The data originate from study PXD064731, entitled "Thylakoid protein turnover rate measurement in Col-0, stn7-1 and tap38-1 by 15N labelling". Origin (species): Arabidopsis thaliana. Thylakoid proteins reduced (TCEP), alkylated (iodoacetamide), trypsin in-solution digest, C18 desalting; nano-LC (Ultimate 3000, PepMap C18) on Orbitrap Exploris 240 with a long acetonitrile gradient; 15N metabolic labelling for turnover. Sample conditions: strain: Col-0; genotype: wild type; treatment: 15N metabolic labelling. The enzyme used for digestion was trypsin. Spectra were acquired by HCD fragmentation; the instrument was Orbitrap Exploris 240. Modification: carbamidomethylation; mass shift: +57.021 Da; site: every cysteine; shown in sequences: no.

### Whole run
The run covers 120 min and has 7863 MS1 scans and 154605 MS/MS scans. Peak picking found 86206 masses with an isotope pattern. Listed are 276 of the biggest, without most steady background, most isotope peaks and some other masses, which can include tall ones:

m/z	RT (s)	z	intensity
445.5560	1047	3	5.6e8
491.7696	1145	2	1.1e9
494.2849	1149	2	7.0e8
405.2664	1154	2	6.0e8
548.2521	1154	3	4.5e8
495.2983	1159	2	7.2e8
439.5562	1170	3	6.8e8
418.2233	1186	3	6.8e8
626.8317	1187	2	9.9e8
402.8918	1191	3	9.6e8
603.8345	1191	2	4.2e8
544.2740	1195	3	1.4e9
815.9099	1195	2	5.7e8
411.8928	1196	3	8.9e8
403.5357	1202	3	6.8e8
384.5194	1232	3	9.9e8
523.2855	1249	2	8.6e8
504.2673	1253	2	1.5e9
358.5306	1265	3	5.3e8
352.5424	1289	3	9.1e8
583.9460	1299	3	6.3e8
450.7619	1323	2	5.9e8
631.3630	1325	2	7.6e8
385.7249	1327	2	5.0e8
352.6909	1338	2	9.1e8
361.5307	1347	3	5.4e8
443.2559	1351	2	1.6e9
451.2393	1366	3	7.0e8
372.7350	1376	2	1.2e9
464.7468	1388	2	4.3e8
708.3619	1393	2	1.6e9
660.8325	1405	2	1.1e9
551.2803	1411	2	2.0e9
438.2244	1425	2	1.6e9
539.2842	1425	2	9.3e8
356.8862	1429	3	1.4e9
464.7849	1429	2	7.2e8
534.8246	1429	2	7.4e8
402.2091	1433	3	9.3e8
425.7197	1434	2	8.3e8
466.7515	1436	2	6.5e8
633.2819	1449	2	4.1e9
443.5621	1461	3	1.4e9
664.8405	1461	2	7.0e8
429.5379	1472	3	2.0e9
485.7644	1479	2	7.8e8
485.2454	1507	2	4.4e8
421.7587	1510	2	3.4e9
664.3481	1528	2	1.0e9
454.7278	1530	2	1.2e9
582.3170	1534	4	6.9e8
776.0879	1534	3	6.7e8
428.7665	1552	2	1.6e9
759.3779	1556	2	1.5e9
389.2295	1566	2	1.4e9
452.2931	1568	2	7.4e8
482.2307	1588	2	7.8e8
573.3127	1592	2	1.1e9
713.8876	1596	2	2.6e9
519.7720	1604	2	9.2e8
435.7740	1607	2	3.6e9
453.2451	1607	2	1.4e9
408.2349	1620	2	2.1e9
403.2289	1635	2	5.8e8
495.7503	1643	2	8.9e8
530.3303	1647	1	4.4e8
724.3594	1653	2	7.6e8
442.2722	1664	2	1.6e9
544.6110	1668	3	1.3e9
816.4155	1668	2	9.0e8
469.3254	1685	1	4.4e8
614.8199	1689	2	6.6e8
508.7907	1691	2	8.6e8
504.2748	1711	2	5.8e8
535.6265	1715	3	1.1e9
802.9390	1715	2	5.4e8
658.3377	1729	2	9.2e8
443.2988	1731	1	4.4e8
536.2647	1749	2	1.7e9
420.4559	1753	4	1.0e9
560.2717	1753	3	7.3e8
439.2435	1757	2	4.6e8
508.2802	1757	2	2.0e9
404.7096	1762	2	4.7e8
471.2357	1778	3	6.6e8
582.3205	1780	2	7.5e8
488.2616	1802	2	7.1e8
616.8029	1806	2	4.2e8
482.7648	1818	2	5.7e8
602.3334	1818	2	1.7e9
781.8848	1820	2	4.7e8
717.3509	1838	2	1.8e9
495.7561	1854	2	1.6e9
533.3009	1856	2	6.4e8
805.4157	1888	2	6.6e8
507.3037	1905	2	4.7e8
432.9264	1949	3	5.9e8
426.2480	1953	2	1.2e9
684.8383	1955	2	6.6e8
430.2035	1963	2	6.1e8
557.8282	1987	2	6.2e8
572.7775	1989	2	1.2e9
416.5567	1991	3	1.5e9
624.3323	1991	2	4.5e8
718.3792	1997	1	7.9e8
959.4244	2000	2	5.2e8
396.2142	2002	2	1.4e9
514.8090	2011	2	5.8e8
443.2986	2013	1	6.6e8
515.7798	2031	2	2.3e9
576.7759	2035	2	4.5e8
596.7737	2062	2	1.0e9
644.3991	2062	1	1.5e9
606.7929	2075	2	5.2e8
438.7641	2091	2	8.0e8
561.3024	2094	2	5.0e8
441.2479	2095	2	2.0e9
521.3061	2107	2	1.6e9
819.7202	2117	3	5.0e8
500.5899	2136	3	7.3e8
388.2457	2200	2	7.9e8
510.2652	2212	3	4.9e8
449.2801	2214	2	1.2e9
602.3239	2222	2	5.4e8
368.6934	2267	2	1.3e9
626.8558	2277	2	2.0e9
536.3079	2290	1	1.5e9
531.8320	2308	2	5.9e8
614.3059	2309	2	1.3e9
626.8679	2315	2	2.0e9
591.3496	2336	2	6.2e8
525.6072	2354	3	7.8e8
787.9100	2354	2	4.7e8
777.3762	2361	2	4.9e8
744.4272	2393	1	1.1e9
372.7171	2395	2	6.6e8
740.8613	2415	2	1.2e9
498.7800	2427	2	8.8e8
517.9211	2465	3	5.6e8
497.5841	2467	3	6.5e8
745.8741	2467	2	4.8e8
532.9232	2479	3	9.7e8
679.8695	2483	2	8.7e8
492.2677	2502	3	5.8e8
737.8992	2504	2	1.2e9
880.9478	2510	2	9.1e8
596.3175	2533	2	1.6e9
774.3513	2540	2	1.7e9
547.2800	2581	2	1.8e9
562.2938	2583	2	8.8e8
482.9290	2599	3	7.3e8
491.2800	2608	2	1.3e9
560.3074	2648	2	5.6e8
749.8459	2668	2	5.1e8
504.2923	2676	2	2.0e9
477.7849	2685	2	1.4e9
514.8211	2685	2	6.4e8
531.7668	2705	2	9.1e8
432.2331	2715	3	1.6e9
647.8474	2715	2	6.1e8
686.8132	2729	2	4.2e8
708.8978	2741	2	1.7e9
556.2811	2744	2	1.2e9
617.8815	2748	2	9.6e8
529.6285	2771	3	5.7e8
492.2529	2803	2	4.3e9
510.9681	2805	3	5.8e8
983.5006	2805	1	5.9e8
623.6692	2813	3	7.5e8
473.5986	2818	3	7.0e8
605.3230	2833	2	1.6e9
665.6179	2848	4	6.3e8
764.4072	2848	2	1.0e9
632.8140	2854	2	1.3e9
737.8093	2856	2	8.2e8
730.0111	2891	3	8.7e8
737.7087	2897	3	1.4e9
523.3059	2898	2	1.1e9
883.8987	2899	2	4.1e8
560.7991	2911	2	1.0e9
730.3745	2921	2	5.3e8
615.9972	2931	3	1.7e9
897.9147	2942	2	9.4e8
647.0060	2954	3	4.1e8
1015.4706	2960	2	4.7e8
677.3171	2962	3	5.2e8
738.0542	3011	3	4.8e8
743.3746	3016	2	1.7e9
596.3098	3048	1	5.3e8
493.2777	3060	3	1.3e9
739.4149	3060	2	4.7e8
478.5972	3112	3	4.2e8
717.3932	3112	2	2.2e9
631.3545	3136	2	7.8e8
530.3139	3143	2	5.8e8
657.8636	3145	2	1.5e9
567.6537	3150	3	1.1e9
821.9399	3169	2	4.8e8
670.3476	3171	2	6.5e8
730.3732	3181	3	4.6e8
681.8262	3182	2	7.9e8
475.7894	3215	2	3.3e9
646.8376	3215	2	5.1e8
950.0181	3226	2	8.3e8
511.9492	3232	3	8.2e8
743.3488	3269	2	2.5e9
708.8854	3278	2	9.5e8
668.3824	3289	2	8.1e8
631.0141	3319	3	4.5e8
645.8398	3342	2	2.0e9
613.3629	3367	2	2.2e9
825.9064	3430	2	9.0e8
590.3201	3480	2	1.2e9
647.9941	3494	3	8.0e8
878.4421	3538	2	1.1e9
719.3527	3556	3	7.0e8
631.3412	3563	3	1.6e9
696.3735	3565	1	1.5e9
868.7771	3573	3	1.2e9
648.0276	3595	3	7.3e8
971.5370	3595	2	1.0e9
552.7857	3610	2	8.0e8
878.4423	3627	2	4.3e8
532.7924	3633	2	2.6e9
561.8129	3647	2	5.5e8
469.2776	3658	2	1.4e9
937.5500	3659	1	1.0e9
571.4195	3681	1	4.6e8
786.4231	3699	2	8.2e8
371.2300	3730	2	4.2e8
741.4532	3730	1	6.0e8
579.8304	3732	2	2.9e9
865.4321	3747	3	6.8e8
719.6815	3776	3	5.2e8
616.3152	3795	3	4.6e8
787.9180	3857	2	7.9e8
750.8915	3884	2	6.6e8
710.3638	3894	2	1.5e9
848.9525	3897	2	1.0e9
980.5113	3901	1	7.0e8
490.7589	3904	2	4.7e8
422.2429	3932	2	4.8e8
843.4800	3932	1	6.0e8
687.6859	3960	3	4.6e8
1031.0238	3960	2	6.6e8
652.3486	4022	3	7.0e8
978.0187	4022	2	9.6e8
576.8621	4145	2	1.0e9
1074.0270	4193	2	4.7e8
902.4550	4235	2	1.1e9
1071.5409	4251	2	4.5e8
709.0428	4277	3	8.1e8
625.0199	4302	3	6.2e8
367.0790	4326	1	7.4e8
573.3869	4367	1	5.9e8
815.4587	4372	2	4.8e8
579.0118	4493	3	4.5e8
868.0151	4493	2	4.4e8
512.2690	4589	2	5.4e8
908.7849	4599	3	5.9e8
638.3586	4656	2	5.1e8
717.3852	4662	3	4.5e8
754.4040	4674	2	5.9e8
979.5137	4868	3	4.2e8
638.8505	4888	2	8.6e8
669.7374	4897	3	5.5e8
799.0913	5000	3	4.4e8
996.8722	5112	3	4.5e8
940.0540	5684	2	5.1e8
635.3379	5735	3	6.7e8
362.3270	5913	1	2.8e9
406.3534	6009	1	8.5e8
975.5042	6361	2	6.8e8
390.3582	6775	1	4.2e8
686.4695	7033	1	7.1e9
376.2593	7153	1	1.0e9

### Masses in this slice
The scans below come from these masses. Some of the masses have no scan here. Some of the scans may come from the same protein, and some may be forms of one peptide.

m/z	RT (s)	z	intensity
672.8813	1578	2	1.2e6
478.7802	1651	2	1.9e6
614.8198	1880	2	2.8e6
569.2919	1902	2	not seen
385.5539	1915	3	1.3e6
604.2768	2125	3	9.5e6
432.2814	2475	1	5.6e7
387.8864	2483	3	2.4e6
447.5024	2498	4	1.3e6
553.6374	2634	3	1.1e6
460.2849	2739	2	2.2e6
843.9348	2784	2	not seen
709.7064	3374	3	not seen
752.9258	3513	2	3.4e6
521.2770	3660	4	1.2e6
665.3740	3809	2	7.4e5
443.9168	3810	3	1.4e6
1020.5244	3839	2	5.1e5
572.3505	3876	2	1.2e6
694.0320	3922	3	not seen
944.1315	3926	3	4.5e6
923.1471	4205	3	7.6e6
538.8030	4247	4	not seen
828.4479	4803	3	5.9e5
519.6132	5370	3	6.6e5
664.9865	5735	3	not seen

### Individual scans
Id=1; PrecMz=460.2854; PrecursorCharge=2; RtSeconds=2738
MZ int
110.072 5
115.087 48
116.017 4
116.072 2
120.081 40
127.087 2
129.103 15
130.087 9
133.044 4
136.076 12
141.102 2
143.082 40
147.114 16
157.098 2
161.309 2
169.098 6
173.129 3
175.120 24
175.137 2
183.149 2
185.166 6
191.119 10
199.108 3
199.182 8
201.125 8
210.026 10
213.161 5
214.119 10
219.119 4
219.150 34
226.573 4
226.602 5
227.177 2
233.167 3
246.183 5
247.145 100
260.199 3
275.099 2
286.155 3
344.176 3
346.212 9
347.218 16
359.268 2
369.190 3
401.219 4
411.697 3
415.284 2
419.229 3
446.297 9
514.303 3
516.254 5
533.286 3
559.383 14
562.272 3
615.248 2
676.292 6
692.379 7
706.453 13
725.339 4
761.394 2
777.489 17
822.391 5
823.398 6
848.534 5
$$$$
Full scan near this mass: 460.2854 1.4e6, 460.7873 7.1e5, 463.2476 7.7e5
Assignment: AAAFLSLVK - 99%
Protein: TPR3 (At1g04190, A0A178WLS7)
Assigned peaks: a2 (115.087), b2 (143.082), F immonium (120.081), y7 (777.489), y1 (147.114), y1-H2O (129.103), y5 (559.383), y6 (706.453), b3 (214.119), y4 (446.297), y1-NH3 (130.087), y2 (246.183), y8 (848.534), int. AFLS (419.229), y3 (359.268)

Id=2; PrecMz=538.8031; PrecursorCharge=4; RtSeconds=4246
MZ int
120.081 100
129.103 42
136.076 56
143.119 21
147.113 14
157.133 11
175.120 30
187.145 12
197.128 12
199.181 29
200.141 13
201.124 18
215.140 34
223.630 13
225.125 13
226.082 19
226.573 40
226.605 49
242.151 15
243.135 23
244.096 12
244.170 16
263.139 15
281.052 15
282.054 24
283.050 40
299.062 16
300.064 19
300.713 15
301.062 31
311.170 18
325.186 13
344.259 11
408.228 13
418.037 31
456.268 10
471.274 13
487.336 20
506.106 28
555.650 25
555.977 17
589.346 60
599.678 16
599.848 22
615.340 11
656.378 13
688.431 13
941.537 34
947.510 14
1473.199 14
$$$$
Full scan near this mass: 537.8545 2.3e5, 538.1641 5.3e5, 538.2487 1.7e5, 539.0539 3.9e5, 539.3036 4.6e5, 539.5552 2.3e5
Assignment: ENLIEELLKEPDELAIKR - 90%
Protein: Dynamin-related protein 3B (DRP3B, Q8LFT2)
Assigned peaks: y8 (941.537), y1 (175.120), y10(2+) (599.848), y4 (487.336), b2-H2O (226.082), y4(2+) (244.170), y5(2+) (300.713), y11(2+) (656.378), y3-NH3(2+) (200.141), y8(2+) (471.274), b2 (244.096)

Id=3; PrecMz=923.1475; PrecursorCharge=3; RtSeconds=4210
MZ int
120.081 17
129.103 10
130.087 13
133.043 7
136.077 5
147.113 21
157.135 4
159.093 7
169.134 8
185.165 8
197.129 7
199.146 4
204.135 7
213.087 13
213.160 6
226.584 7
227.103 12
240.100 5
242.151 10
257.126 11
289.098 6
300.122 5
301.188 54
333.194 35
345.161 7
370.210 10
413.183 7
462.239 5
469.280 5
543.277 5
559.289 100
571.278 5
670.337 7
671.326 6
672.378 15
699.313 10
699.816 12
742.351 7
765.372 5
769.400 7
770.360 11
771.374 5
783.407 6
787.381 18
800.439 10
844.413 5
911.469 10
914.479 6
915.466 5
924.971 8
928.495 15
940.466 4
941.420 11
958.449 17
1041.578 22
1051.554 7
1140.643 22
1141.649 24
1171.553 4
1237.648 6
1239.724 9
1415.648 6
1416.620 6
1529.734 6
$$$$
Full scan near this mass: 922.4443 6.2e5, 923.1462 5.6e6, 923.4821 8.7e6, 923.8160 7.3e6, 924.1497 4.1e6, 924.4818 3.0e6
Assignment: LACQTNVGNPDSTGLVVIQQLPEWK - 99%
Protein: Photosynthetic NDH subunit of subcomplex B 3, chloroplastic (PNSB3, Q9LU21)
Assigned peaks: y4 (559.289), y2 (333.194), y9 iso1 (1141.649), y8 (1041.578), y9 (1140.643), y1 (147.113), b7 (787.381), b9 (958.449), y5 (672.378), y7 (928.495), y1-NH3 (130.087), int. PD (213.087), int. PE (227.103), b9-NH3 (941.420), int. QQ (257.126), b7-NH3 (770.360), y6 (800.439), y1-H2O (129.103), int. IQQ (370.210), y7-NH3 (911.469), int. IQ (242.151), y10 (1239.724), int. LV-CO (185.165), int. PEW (413.183), W immonium (159.093), C(cam) immonium (133.043), b3 (345.161), y6-NH3 (783.407), int. LV (213.160), int. CQ (289.098), b14 (1415.648), int. PDSTGL (571.278), int. PDS (300.122), b8 (844.413), int. VIQQ (469.280), y3 (462.239), a2 (157.135), int. VV (199.146)

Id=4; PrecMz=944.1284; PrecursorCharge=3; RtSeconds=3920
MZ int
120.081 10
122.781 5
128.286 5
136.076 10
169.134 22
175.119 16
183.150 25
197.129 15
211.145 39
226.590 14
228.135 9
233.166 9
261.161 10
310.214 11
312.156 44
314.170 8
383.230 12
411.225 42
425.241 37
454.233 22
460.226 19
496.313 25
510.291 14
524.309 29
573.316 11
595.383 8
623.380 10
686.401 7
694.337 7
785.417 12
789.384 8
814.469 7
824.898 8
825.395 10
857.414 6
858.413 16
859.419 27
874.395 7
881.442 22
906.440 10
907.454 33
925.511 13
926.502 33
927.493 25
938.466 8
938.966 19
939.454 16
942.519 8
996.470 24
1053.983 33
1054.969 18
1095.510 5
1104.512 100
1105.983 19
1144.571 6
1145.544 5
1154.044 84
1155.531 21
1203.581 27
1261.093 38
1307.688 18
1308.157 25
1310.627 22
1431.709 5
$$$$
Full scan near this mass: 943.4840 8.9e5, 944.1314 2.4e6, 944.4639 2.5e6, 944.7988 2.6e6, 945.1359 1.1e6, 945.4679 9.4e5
Assignment: LPVDVVTDDDLAAAAAEAADGRPVYCR - 99%
Protein: Casein kinase II subunit alpha (AT9943_LOCUS23319, A0A7G2FJI5)
Assigned peaks: y21(2+) (1104.512), y22(2+) (1154.044), int. PVD (312.156), int. PVDV (411.225), b2 (211.145), y24(2+) (1261.093), b4 (425.241), y20(2+) (1053.983), y7 (907.454), b5 (524.309), y23(2+) (1203.581), a2 (183.150), a5 (496.313), y19(2+) (996.470), int. PV-CO (169.134), y17(2+) (881.442), y7(2+) (454.233), y25(2+) (1310.627), y18(2+) (938.966), y1 (175.119), int. PV (197.129), int. PVDVV (510.291), b3 (310.214), y26(3+) (906.440), y16(2+) iso1 (825.395), b6 (623.380), Y immonium (136.076), int. VDV (314.170), y15(2+) (789.384), a6 (595.383), precursor-NH3(3+) (938.466), y16(2+) (824.898), y5 (694.337), y21-H2O(2+) (1095.510)

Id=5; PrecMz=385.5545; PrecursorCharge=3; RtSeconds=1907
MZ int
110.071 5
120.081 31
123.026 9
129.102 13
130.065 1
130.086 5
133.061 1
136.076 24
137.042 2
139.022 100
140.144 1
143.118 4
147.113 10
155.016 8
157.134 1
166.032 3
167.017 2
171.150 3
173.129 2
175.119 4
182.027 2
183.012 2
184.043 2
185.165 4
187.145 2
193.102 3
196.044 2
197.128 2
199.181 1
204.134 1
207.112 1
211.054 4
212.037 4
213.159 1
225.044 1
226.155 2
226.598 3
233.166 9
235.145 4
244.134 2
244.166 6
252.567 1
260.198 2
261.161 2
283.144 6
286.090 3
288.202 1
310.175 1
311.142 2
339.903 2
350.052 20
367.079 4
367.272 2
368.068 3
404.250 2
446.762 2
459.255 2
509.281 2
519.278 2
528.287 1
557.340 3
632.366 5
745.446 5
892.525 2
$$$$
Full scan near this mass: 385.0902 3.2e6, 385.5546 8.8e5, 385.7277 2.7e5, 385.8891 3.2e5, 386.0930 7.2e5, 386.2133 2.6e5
Assignment: VYFLLDKEK - 99%
Protein: TPR3 (At1g04190, A0A178WLS7)
Assigned peaks: F immonium (120.081), Y immonium (136.076), y1-H2O (129.102), y1 (147.113), y5 (632.366), y1-NH3 (130.086), y6 (745.446), a2 (235.145), y4 (519.278), y7(2+) (446.762), y3 (404.250), y7 (892.525), y8(2+) (528.287)

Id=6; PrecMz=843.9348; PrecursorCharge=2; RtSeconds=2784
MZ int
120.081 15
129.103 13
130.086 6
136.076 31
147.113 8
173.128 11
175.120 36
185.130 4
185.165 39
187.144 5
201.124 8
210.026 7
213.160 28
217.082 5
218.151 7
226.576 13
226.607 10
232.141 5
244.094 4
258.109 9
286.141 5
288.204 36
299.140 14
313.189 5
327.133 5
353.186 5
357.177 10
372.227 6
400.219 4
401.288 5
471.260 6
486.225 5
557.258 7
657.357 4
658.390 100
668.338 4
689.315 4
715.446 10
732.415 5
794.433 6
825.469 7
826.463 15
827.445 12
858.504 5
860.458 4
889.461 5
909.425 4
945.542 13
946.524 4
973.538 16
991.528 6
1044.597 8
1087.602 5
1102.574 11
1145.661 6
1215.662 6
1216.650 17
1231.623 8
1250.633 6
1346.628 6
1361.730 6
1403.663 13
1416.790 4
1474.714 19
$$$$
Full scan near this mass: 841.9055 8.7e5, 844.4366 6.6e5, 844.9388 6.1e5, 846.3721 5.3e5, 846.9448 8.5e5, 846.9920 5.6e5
Assignment: LVAGDEEEESNLLLR - 99%
Protein: Non-lysosomal glucosylceramidase (C24_LOCUS17486, A0A5S9XRL0)
Assigned peaks: a2 (185.165), y1 (175.120), y2 (288.204), b2 (213.160), y13 (1474.714), y8 (973.538), y12 (1403.663), y9 (1102.574), y6 (715.446), y10 (1231.623), y11 (1346.628), y3 (401.288), int. AGD (244.094)
Another precursor seems to contribute: YYSETVSSLNNVLAK (2+, m/z 844.43): y1 (147.113), y2 (218.151), b2 (327.133), y6 (658.390), y8 (858.504), y9 (945.542), y11 (1145.661), y13 (1361.730)

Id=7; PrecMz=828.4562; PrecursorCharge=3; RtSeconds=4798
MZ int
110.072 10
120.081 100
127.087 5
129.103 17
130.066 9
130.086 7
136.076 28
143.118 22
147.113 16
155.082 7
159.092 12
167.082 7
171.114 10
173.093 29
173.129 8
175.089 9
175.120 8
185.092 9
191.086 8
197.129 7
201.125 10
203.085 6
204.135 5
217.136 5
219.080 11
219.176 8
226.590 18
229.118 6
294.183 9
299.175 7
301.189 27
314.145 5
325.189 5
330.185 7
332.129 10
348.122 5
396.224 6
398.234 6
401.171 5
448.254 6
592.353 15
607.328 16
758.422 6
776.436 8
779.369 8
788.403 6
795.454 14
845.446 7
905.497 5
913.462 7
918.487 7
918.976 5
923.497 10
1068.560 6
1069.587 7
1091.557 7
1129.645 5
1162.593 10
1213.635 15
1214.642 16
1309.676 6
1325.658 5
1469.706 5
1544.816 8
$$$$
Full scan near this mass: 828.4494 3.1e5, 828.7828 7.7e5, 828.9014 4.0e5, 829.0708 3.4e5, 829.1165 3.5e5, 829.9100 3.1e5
Assignment: LSFPPVQAVPSFPSSFPHLFPGK - 90%
Protein: Tryptophan--tRNA ligase, cytoplasmic (At3g04600, Q9SR15)
Assigned peaks: F immonium (120.081), y3 (301.189), y1-H2O (129.103), y1 (147.113), y11(2+) (607.328), y11 iso1 (1214.642), y11 (1213.635), y7 (795.454), b2 (201.125), H immonium (110.072), int. PPV (294.183), y14 (1544.816), a2 (173.129), y1-NH3 (130.086), y17-NH3(2+) (913.462), b3-H2O (330.185), int. VQA (299.175), int. PVQA (396.224), y4 (448.254), y7(2+) (398.234), y20(2+) (1068.560), int. PVQ (325.189), y2 (204.135)

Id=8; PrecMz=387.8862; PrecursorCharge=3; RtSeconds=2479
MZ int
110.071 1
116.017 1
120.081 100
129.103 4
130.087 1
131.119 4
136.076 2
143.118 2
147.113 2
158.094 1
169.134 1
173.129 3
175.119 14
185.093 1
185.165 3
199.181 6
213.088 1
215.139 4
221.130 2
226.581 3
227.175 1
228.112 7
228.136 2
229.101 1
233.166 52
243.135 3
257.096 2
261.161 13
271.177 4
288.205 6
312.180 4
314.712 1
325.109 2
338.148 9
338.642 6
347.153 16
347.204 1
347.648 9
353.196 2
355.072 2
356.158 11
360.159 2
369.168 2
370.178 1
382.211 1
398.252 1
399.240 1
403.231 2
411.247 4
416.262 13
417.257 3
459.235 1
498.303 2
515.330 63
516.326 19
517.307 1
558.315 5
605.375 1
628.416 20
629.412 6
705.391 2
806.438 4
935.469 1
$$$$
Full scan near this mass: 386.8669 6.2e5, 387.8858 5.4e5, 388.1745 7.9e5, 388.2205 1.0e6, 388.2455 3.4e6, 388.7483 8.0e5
Assignment: ILETFFVHR - 99%
Protein: Very-long-chain enoyl-CoA reductase (ECR, Q9M2U2)
Assigned peaks: F immonium (120.081), y1 (175.119), a2 (199.181), y4 (558.315), y6 (806.438), y2 (312.180), y3 (411.247), y5 (705.391), y5(2+) (353.196), H immonium (110.071), y1-NH3 (158.094), precursor-NH3(3+) (382.211), b2 (227.175), y7-H2O(2+) (459.235), y7 (935.469)

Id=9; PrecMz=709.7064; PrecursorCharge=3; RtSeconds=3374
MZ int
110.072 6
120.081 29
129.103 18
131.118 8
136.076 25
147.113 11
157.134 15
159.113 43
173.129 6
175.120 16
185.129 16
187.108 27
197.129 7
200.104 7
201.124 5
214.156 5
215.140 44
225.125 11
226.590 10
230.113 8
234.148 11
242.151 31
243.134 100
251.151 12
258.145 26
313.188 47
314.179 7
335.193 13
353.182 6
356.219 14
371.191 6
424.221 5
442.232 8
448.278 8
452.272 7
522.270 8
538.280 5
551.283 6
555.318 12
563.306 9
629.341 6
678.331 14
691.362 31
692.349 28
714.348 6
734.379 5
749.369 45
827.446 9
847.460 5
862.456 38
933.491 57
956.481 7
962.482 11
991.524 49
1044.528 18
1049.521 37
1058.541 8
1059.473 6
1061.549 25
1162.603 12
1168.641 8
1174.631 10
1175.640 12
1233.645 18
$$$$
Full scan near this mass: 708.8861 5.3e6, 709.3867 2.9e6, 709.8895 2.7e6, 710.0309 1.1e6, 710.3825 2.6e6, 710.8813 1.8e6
Assignment: LRDIMLDSNIELYGPYSK - 80%
Protein: Photosynthetic NDH subunit of subcomplex B 3, chloroplastic (PNSB3, Q9LU21), if the peptide is right
Assigned peaks: Y immonium (136.076), y1-H2O (129.103), y1 (147.113), y2 (234.148), y7 (827.446), b9 (1058.541), y8 (956.481), y6 (714.348), y5 (551.283), b5 (629.341)

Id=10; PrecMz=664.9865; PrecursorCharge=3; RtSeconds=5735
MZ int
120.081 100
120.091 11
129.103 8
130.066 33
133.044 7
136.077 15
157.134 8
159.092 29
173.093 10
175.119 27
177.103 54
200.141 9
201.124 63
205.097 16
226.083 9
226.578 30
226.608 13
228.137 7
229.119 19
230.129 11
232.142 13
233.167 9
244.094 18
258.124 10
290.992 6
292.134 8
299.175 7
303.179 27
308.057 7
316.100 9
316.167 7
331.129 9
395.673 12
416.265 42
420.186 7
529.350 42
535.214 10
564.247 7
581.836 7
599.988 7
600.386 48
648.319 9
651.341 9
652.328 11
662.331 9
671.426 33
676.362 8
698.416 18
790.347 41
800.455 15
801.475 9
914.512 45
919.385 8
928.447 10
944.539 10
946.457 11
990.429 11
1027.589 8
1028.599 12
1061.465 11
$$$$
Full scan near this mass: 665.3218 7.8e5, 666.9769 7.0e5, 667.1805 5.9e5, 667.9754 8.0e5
Assignment: DIVSFLAWAAEPEMEER - 90%
Protein: Cytochrome c1 1, heme protein, mitochondrial (CYC1-1, Q9LK29)
Assigned peaks: F immonium (120.081), a2 (201.124), y6 (790.347), W immonium (159.092), y1 (175.119), b2 (229.119), y6(2+) (395.673), y9 (1061.465), y8 (990.429), y7 (919.385), y4 (564.247)

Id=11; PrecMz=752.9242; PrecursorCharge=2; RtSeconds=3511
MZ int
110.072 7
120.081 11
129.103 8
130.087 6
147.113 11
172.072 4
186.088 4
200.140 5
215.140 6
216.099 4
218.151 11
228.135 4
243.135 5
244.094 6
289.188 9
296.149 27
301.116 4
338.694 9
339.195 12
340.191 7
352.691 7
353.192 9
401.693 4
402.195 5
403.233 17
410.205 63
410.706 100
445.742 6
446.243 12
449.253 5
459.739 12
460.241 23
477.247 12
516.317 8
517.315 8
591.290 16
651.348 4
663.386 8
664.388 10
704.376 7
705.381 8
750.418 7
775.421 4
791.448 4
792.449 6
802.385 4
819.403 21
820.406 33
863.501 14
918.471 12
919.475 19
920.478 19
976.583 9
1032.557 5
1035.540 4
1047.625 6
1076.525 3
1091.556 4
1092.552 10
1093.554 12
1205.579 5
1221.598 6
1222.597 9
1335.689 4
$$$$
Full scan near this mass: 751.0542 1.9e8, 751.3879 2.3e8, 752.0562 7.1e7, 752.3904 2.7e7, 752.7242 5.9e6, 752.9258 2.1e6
Assignment: ITNEAIIVIEAYR - 90%
Protein: DUF3700 domain-containing protein (At5g43830, A0A178U6D3)
Assigned peaks: y7 (863.501), y8 (976.583), y6 (750.418), b2 (215.140), y9 (1047.625), y5 (651.348)

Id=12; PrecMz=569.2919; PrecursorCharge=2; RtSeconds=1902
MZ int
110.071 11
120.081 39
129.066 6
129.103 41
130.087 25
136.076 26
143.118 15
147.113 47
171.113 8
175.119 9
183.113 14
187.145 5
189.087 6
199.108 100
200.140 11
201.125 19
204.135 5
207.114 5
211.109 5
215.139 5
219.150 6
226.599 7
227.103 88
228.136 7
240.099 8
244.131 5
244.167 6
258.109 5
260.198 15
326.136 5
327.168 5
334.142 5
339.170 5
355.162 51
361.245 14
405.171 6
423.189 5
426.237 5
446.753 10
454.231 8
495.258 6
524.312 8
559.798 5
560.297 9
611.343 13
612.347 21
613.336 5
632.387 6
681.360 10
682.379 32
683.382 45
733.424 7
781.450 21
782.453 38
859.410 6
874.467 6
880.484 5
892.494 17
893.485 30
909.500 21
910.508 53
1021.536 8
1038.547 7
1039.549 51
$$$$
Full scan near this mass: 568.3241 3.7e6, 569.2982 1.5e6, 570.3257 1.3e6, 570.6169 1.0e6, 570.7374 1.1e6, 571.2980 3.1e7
Assignment: EVDLSVYQGK - 90%
Protein: Probable glutathione peroxidase 5 (GPX5, Q9LYB4)
Assigned peaks: y1 (147.113), y1-H2O (129.103), Y immonium (136.076), y1-NH3 (130.087), a2 (201.125), y6 (681.360), precursor-H2O(2+) (560.297), y4 (495.258), y2 (204.135), b3-H2O (326.136), b2-H2O (211.109)

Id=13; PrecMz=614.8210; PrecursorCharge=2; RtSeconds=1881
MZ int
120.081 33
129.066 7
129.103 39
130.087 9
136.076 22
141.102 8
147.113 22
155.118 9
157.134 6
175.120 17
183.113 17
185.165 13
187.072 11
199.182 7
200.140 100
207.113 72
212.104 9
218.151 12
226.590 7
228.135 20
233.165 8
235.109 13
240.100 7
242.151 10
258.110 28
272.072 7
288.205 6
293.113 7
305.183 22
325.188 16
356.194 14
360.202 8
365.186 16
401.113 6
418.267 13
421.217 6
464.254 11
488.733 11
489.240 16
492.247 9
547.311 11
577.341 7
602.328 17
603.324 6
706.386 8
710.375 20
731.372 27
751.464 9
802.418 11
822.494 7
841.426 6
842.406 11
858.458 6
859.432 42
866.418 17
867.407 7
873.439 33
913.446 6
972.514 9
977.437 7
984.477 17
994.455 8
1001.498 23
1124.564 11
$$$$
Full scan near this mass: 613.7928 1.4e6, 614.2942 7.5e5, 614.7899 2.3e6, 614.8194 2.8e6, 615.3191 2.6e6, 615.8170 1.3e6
Assignment: not identified

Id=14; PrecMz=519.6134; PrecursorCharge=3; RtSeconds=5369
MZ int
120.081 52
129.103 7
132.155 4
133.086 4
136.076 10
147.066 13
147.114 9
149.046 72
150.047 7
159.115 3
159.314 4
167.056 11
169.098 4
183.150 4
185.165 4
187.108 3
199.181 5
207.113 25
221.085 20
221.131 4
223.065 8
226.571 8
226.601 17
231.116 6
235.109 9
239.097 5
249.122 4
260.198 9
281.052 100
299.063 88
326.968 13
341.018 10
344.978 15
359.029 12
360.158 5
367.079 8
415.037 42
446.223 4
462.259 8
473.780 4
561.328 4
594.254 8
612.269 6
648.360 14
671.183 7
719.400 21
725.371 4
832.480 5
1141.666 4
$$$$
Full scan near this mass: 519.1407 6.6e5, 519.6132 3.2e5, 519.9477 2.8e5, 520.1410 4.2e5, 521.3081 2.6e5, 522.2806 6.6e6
Assignment: SFFTEIIASVSDIK - 99%
Protein: Serine/threonine protein phosphatase 2A 55 kDa regulatory subunit B alpha isoform (PP2AB1, Q38821)
Assigned peaks: F immonium (120.081), a2 (207.113), y7 (719.400), y6 (648.360), y1 (147.114), y2 (260.198), b2 (235.109), y4 (462.259), b5-H2O (594.254), y1-H2O (129.103), b5 (612.269), y8 (832.480), y5 (561.328)

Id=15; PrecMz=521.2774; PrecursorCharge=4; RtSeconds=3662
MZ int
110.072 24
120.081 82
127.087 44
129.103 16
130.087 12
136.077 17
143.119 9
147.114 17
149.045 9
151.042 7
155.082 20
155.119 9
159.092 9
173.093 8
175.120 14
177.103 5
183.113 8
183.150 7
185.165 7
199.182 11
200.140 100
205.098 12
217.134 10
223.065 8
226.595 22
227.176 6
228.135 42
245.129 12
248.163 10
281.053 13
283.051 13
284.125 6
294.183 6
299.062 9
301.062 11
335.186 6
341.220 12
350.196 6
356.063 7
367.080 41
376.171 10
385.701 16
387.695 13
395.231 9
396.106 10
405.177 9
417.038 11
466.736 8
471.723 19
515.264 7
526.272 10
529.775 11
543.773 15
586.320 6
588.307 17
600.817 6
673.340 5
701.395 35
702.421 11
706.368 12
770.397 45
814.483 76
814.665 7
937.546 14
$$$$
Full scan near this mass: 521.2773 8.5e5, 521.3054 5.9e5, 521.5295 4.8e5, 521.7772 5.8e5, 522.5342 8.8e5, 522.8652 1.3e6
Assignment: GPSSEALHLGHLIPFMFTK - 90%
Protein: Tryptophan--tRNA ligase, cytoplasmic (At3g04600, Q9SR15)
Assigned peaks: F immonium (120.081), y6 (770.397), a2 (127.087), H immonium (110.072), b2 (155.082), y1 (147.114), y6(2+) (385.701), y1-H2O (129.103), b11(2+) (543.773), y1-NH3 (130.087), int. PFM (376.171), y4 (526.272), y2 (248.163), y3 (395.231), y5 (673.340)

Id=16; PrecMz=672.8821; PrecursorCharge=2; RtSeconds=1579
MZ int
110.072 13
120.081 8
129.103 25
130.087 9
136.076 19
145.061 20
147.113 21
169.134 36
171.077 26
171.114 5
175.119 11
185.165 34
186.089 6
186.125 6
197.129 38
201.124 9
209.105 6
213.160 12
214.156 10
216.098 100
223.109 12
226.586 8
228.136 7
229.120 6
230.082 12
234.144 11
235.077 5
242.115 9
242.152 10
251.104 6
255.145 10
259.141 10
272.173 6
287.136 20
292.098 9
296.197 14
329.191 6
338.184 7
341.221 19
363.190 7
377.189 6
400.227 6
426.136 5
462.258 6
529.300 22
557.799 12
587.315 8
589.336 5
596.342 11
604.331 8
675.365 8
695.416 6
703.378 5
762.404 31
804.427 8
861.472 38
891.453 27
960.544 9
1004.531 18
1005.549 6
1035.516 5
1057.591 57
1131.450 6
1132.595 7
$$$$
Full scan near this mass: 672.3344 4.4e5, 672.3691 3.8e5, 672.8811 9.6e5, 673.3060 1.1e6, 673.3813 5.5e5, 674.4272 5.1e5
Assignment: LVQLSTNSNQIK - 99%
Protein: SIT4 phosphatase-associated family protein (At3g45190, F4J5I0)
Assigned peaks: a2 (185.165), y8 (891.453), y1-H2O (129.103), y1 (147.113), b3 (341.221), y9 (1004.531), b2 (213.160), y10-H2O(2+) (557.799), y1-NH3 (130.087), y7 (804.427), y10 (1132.595), y5 (589.336), y6 (703.378)
Another precursor seems to contribute: SGAAPVVSAAAVESK (2+, m/z 672.37): b2 (145.061), b3 (216.098), y2 (234.144), b4 (287.136), y3 (363.190), y4 (462.258), y6 (604.331), y7 (675.365), y8 (762.404), y9 (861.472), y10 (960.544), y11 (1057.591)

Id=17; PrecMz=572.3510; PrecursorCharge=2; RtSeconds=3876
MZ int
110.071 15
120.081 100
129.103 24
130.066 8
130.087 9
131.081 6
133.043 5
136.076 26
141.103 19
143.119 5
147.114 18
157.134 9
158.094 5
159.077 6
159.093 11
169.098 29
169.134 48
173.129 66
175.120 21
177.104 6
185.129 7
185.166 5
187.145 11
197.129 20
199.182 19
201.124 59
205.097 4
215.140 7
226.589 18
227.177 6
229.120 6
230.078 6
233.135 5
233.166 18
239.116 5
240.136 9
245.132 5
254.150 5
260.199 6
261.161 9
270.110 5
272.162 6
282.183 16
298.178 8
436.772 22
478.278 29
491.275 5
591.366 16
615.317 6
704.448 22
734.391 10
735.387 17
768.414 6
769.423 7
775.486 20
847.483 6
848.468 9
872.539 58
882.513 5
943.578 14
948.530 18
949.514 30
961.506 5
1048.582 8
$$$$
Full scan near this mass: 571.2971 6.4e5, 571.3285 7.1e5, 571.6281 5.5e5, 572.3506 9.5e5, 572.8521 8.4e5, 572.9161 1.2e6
Assignment: SLAPALLGVFR - 99%
Protein: E3 ubiquitin-protein ligase listerin (At5g58410, Q9FGI1)
Assigned peaks: F immonium (120.081), a2 (173.129), b2 (201.124), y8 (872.539), y4 (478.278), int. AP (169.098), y6 (704.448), y8(2+) (436.772), y1 (175.120), y7 (775.486), int. AP-CO (141.103), int. LL-CO (199.182), y5 (591.366), int. LAP (282.183), y9 (943.578), int. APA (240.136), int. LA-CO (157.134), int. LA (185.129), b3 (272.162), int. LL (227.177), y1-NH3 (158.094), b3-H2O (254.150)

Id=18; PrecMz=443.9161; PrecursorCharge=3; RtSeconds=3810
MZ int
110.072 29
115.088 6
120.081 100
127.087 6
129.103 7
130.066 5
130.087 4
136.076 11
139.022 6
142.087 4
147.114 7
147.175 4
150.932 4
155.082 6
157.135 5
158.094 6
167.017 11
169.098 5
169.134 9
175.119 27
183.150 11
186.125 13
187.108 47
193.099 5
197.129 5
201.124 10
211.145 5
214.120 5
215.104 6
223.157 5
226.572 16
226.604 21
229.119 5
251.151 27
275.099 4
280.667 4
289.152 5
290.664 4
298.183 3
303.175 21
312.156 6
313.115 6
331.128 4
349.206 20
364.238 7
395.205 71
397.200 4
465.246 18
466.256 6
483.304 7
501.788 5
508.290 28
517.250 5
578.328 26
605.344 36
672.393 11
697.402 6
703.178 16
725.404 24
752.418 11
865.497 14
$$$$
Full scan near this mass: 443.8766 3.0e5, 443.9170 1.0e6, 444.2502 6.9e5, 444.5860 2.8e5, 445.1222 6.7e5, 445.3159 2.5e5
Assignment: DVLHLFPLGYR - 99%
Protein: Non-lysosomal glucosylceramidase (C24_LOCUS17486, A0A5S9XRL0)
Assigned peaks: F immonium (120.081), y3 (395.205), a2 (187.108), y5 (605.344), H immonium (110.072), y4 (508.290), y1 (175.119), int. LH (251.151), b5 (578.328), b6 (725.404), y5(2+) (303.175), b4 (465.246), y7 (865.497), Y immonium (136.076), y6 (752.418), int. PL-CO (183.150), int. LHL (364.238), y1-NH3 (158.094), b2 (215.104), a6 (697.402), int. PL (211.145), y8(2+) (501.788), int. LH-CO (223.157), b5-H2O(2+) (280.667)

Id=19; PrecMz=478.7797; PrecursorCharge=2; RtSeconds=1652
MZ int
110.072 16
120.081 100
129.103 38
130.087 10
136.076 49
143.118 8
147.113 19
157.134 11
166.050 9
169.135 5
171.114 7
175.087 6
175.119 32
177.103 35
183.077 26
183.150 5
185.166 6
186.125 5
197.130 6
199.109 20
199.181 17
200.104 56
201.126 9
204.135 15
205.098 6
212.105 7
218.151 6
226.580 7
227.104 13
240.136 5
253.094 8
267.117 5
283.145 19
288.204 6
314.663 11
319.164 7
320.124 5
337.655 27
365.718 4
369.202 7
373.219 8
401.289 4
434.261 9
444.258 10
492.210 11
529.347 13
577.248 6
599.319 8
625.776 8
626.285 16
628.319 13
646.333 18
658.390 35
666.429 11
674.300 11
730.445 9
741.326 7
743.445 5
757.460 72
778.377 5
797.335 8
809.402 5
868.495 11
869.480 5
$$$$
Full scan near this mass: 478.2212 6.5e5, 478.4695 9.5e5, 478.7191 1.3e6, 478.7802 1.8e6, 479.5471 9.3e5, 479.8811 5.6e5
Assignment: AQVEQLLR - 99%
Protein: SIT4 phosphatase-associated family protein (At3g45190, F4J5I0)
Assigned peaks: y6 (757.460), b2 (200.104), y5 (658.390), y1 (175.119), b2-NH3 (183.077), y4 (529.347), y7-NH3 (868.495), y7-H2O(2+) (434.261), y2 (288.204), y3 (401.289)

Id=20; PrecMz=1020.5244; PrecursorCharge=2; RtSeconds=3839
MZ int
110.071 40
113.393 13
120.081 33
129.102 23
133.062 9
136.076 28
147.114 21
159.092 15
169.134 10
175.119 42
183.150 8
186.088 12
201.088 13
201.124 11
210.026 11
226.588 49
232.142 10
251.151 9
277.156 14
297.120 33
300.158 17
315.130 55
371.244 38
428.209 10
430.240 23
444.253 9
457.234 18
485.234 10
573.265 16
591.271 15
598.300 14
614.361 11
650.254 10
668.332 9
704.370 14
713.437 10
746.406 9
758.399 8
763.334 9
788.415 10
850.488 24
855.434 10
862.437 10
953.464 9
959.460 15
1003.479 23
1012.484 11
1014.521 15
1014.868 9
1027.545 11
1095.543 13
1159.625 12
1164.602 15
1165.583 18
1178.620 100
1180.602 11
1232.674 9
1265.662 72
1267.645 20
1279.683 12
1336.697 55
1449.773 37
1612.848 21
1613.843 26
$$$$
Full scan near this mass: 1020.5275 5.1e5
Assignment: EGQIYLASPYTAAASALTGR - 90%
Protein: 3-isopropylmalate dehydratase large subunit, chloroplastic (IIL1, Q94AR8)
Assigned peaks: y12 (1178.620), y13 (1265.662), b3 (315.130), y14 (1336.697), y1 (175.119), y15 (1449.773), b3-H2O (297.120), Y immonium (136.076), y16 iso1 (1613.843), y16 (1612.848), b5-H2O (573.265), b5 (591.271), b6 (704.370), int. IY (277.156), int. GQ (186.088), y2 (232.142), b8 (862.437), b4 (428.209), y8 (746.406)

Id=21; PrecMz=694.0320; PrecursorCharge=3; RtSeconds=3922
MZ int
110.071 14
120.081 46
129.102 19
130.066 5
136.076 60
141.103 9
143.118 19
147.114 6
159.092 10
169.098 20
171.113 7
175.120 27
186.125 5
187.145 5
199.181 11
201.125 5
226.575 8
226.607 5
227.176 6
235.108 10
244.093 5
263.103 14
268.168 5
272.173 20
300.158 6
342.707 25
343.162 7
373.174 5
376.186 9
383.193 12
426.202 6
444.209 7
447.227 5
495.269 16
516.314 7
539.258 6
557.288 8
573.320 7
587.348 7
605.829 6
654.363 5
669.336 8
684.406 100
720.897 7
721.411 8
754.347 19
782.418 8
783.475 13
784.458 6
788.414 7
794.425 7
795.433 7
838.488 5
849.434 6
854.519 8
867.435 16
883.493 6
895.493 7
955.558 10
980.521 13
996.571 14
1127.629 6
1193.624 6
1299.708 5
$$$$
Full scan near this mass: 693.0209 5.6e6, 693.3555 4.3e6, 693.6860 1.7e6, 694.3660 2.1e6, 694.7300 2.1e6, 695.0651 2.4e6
Assignment: NLDNKTNSIPRSVFFGNR at M+1 - 30%; alternatively NETVTPLEFVDKFDIRR at M+1 - 5%
Protein: Heat shock 70 kDa protein 7, chloroplastic (HSP70-7, Q9LTX9), if the peptide is right
Assigned peaks (top candidate): F immonium (120.081), y1 (175.120), b15(2+) (867.435), b3 (343.162), b8(2+) (444.209)

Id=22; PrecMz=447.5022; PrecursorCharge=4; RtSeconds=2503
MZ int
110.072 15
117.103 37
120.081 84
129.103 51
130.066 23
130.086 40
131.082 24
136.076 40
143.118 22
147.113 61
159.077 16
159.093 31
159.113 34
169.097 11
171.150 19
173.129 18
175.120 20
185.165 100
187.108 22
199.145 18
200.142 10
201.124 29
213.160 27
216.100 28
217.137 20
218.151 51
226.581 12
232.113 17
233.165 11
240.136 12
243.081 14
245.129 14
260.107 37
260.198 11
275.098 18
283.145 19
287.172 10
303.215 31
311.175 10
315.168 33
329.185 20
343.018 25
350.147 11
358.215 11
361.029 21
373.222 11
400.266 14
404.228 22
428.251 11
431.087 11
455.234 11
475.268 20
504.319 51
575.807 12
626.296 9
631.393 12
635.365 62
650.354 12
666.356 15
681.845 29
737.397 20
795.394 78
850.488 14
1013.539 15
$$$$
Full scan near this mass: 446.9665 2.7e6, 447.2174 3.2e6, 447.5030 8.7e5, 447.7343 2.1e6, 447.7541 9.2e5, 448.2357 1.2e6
Assignment: IVVIPDHYIFTADKR - 99%
Protein: 3-isopropylmalate dehydratase large subunit, chloroplastic (IIL1, Q94AR8)
Assigned peaks: a2 (185.165), F immonium (120.081), Y immonium (136.076), int. ADK (315.168), y2 (303.215), y11(2+) (681.845), b2 (213.160), y1 (175.120), y6 (737.397), y8 (1013.539), H immonium (110.072), y7 (850.488), y9(2+) (575.807), int. PDH (350.147), int. PDHYI (626.296)

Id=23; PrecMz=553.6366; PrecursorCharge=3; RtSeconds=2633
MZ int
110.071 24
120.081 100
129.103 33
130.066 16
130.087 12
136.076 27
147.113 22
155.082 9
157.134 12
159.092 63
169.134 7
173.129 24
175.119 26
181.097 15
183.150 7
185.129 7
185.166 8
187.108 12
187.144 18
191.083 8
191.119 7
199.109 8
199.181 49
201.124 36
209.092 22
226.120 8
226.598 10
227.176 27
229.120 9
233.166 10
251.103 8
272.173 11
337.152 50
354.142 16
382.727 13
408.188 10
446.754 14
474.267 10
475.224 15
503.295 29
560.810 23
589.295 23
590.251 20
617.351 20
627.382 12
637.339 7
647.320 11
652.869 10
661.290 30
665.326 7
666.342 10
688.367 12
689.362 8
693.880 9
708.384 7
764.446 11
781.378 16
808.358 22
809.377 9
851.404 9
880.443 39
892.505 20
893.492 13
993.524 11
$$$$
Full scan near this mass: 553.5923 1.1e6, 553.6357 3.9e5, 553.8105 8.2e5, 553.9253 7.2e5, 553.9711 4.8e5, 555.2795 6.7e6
Assignment: EPQALDIGAHEILPR - 99%
Protein: TPR3 (At1g04190, A0A178WLS7)
Assigned peaks: b3-H2O (337.152), y9(2+) (503.295), y1 (175.119), H immonium (110.071), y10(2+) (560.810), b2-H2O (209.092), y8 (892.505), y11(2+) (617.351), y8(2+) (446.754), y6(2+) (382.727), y5 (627.382), y2 (272.173), y6 (764.446), b4-H2O (408.188), y12(2+) (652.869), a2 (199.109), y13-NH3(2+) (708.384)
Another precursor seems to contribute: DHTPTLWFADNGER (3+, m/z 553.59): b3 (354.142), y4 (475.224), y5 (590.251), y6 (661.290), b6 (665.326), y7 (808.358), b7 (851.404)

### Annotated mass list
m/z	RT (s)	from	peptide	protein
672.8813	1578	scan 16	LVQLSTNSNQIK	SIT4 phosphatase-associated family protein (F4J5I0)
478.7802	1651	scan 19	AQVEQLLR	SIT4 phosphatase-associated family protein (F4J5I0)
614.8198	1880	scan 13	unknown	-
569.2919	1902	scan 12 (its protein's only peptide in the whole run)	EVDLSVYQGK	GPX5 (rests on one peptide)
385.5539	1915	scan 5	VYFLLDKEK	TPR3 (A0A178WLS7)
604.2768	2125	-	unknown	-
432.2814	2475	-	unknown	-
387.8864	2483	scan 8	ILETFFVHR	ECR
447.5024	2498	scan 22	IVVIPDHYIFTADKR	IIL1
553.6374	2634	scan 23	EPQALDIGAHEILPR	TPR3 (A0A178WLS7)
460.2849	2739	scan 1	AAAFLSLVK	TPR3 (A0A178WLS7)
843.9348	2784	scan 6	LVAGDEEEESNLLLR	Non-lysosomal glucosylceramidase (A0A5S9XRL0)
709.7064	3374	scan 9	LRDIMLDSNIELYGPYSK (uncertain)	PNSB3, if the peptide is right
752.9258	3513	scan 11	ITNEAIIVIEAYR	DUF3700 domain-containing protein (A0A178U6D3)
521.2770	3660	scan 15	GPSSEALHLGHLIPFMFTK	At3g04600
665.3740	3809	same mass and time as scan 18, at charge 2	DVLHLFPLGYR	Non-lysosomal glucosylceramidase (A0A5S9XRL0)
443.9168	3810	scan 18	DVLHLFPLGYR	Non-lysosomal glucosylceramidase (A0A5S9XRL0)
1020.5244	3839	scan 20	EGQIYLASPYTAAASALTGR	IIL1
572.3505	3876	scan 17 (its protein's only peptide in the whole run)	SLAPALLGVFR	At5g58410 (rests on one peptide)
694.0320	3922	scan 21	NLDNKTNSIPRSVFFGNR at M+1 (only a guess)	HSP70-7, if the peptide is right
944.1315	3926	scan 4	LPVDVVTDDDLAAAAAEAADGRPVYCR	Casein kinase II subunit alpha (A0A7G2FJI5)
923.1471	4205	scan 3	LACQTNVGNPDSTGLVVIQQLPEWK	PNSB3
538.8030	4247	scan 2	ENLIEELLKEPDELAIKR	DRP3B
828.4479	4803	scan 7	LSFPPVQAVPSFPSSFPHLFPGK	At3g04600
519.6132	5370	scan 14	SFFTEIIASVSDIK	PP2AB1
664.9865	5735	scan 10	DIVSFLAWAAEPEMEER	CYC1-1

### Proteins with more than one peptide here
- Scans 1, 5 and 23: 3 peptides of TPR3 (At1g04190, A0A178WLS7). These scans cover residues 56-64, 197-205 and 305-319 of its 328 residues.
- Scans 6 and 18: 2 peptides of Non-lysosomal glucosylceramidase (C24_LOCUS17486, A0A5S9XRL0). These scans cover residues 46-56 and 870-884 of its 922 residues.
- Scans 7 and 15: 2 peptides of Tryptophan--tRNA ligase, cytoplasmic (At3g04600, Q9SR15). These scans cover residues 96-114 and 209-231 of its 402 residues.
- Scans 16 and 19: 2 peptides of SIT4 phosphatase-associated family protein (At3g45190, F4J5I0). These scans cover residues 53-60 and 453-464 of its 789 residues.
- Scans 20 and 22: 2 peptides of 3-isopropylmalate dehydratase large subunit, chloroplastic (IIL1, Q94AR8). These scans cover residues 126-140 and 481-500 of its 509 residues.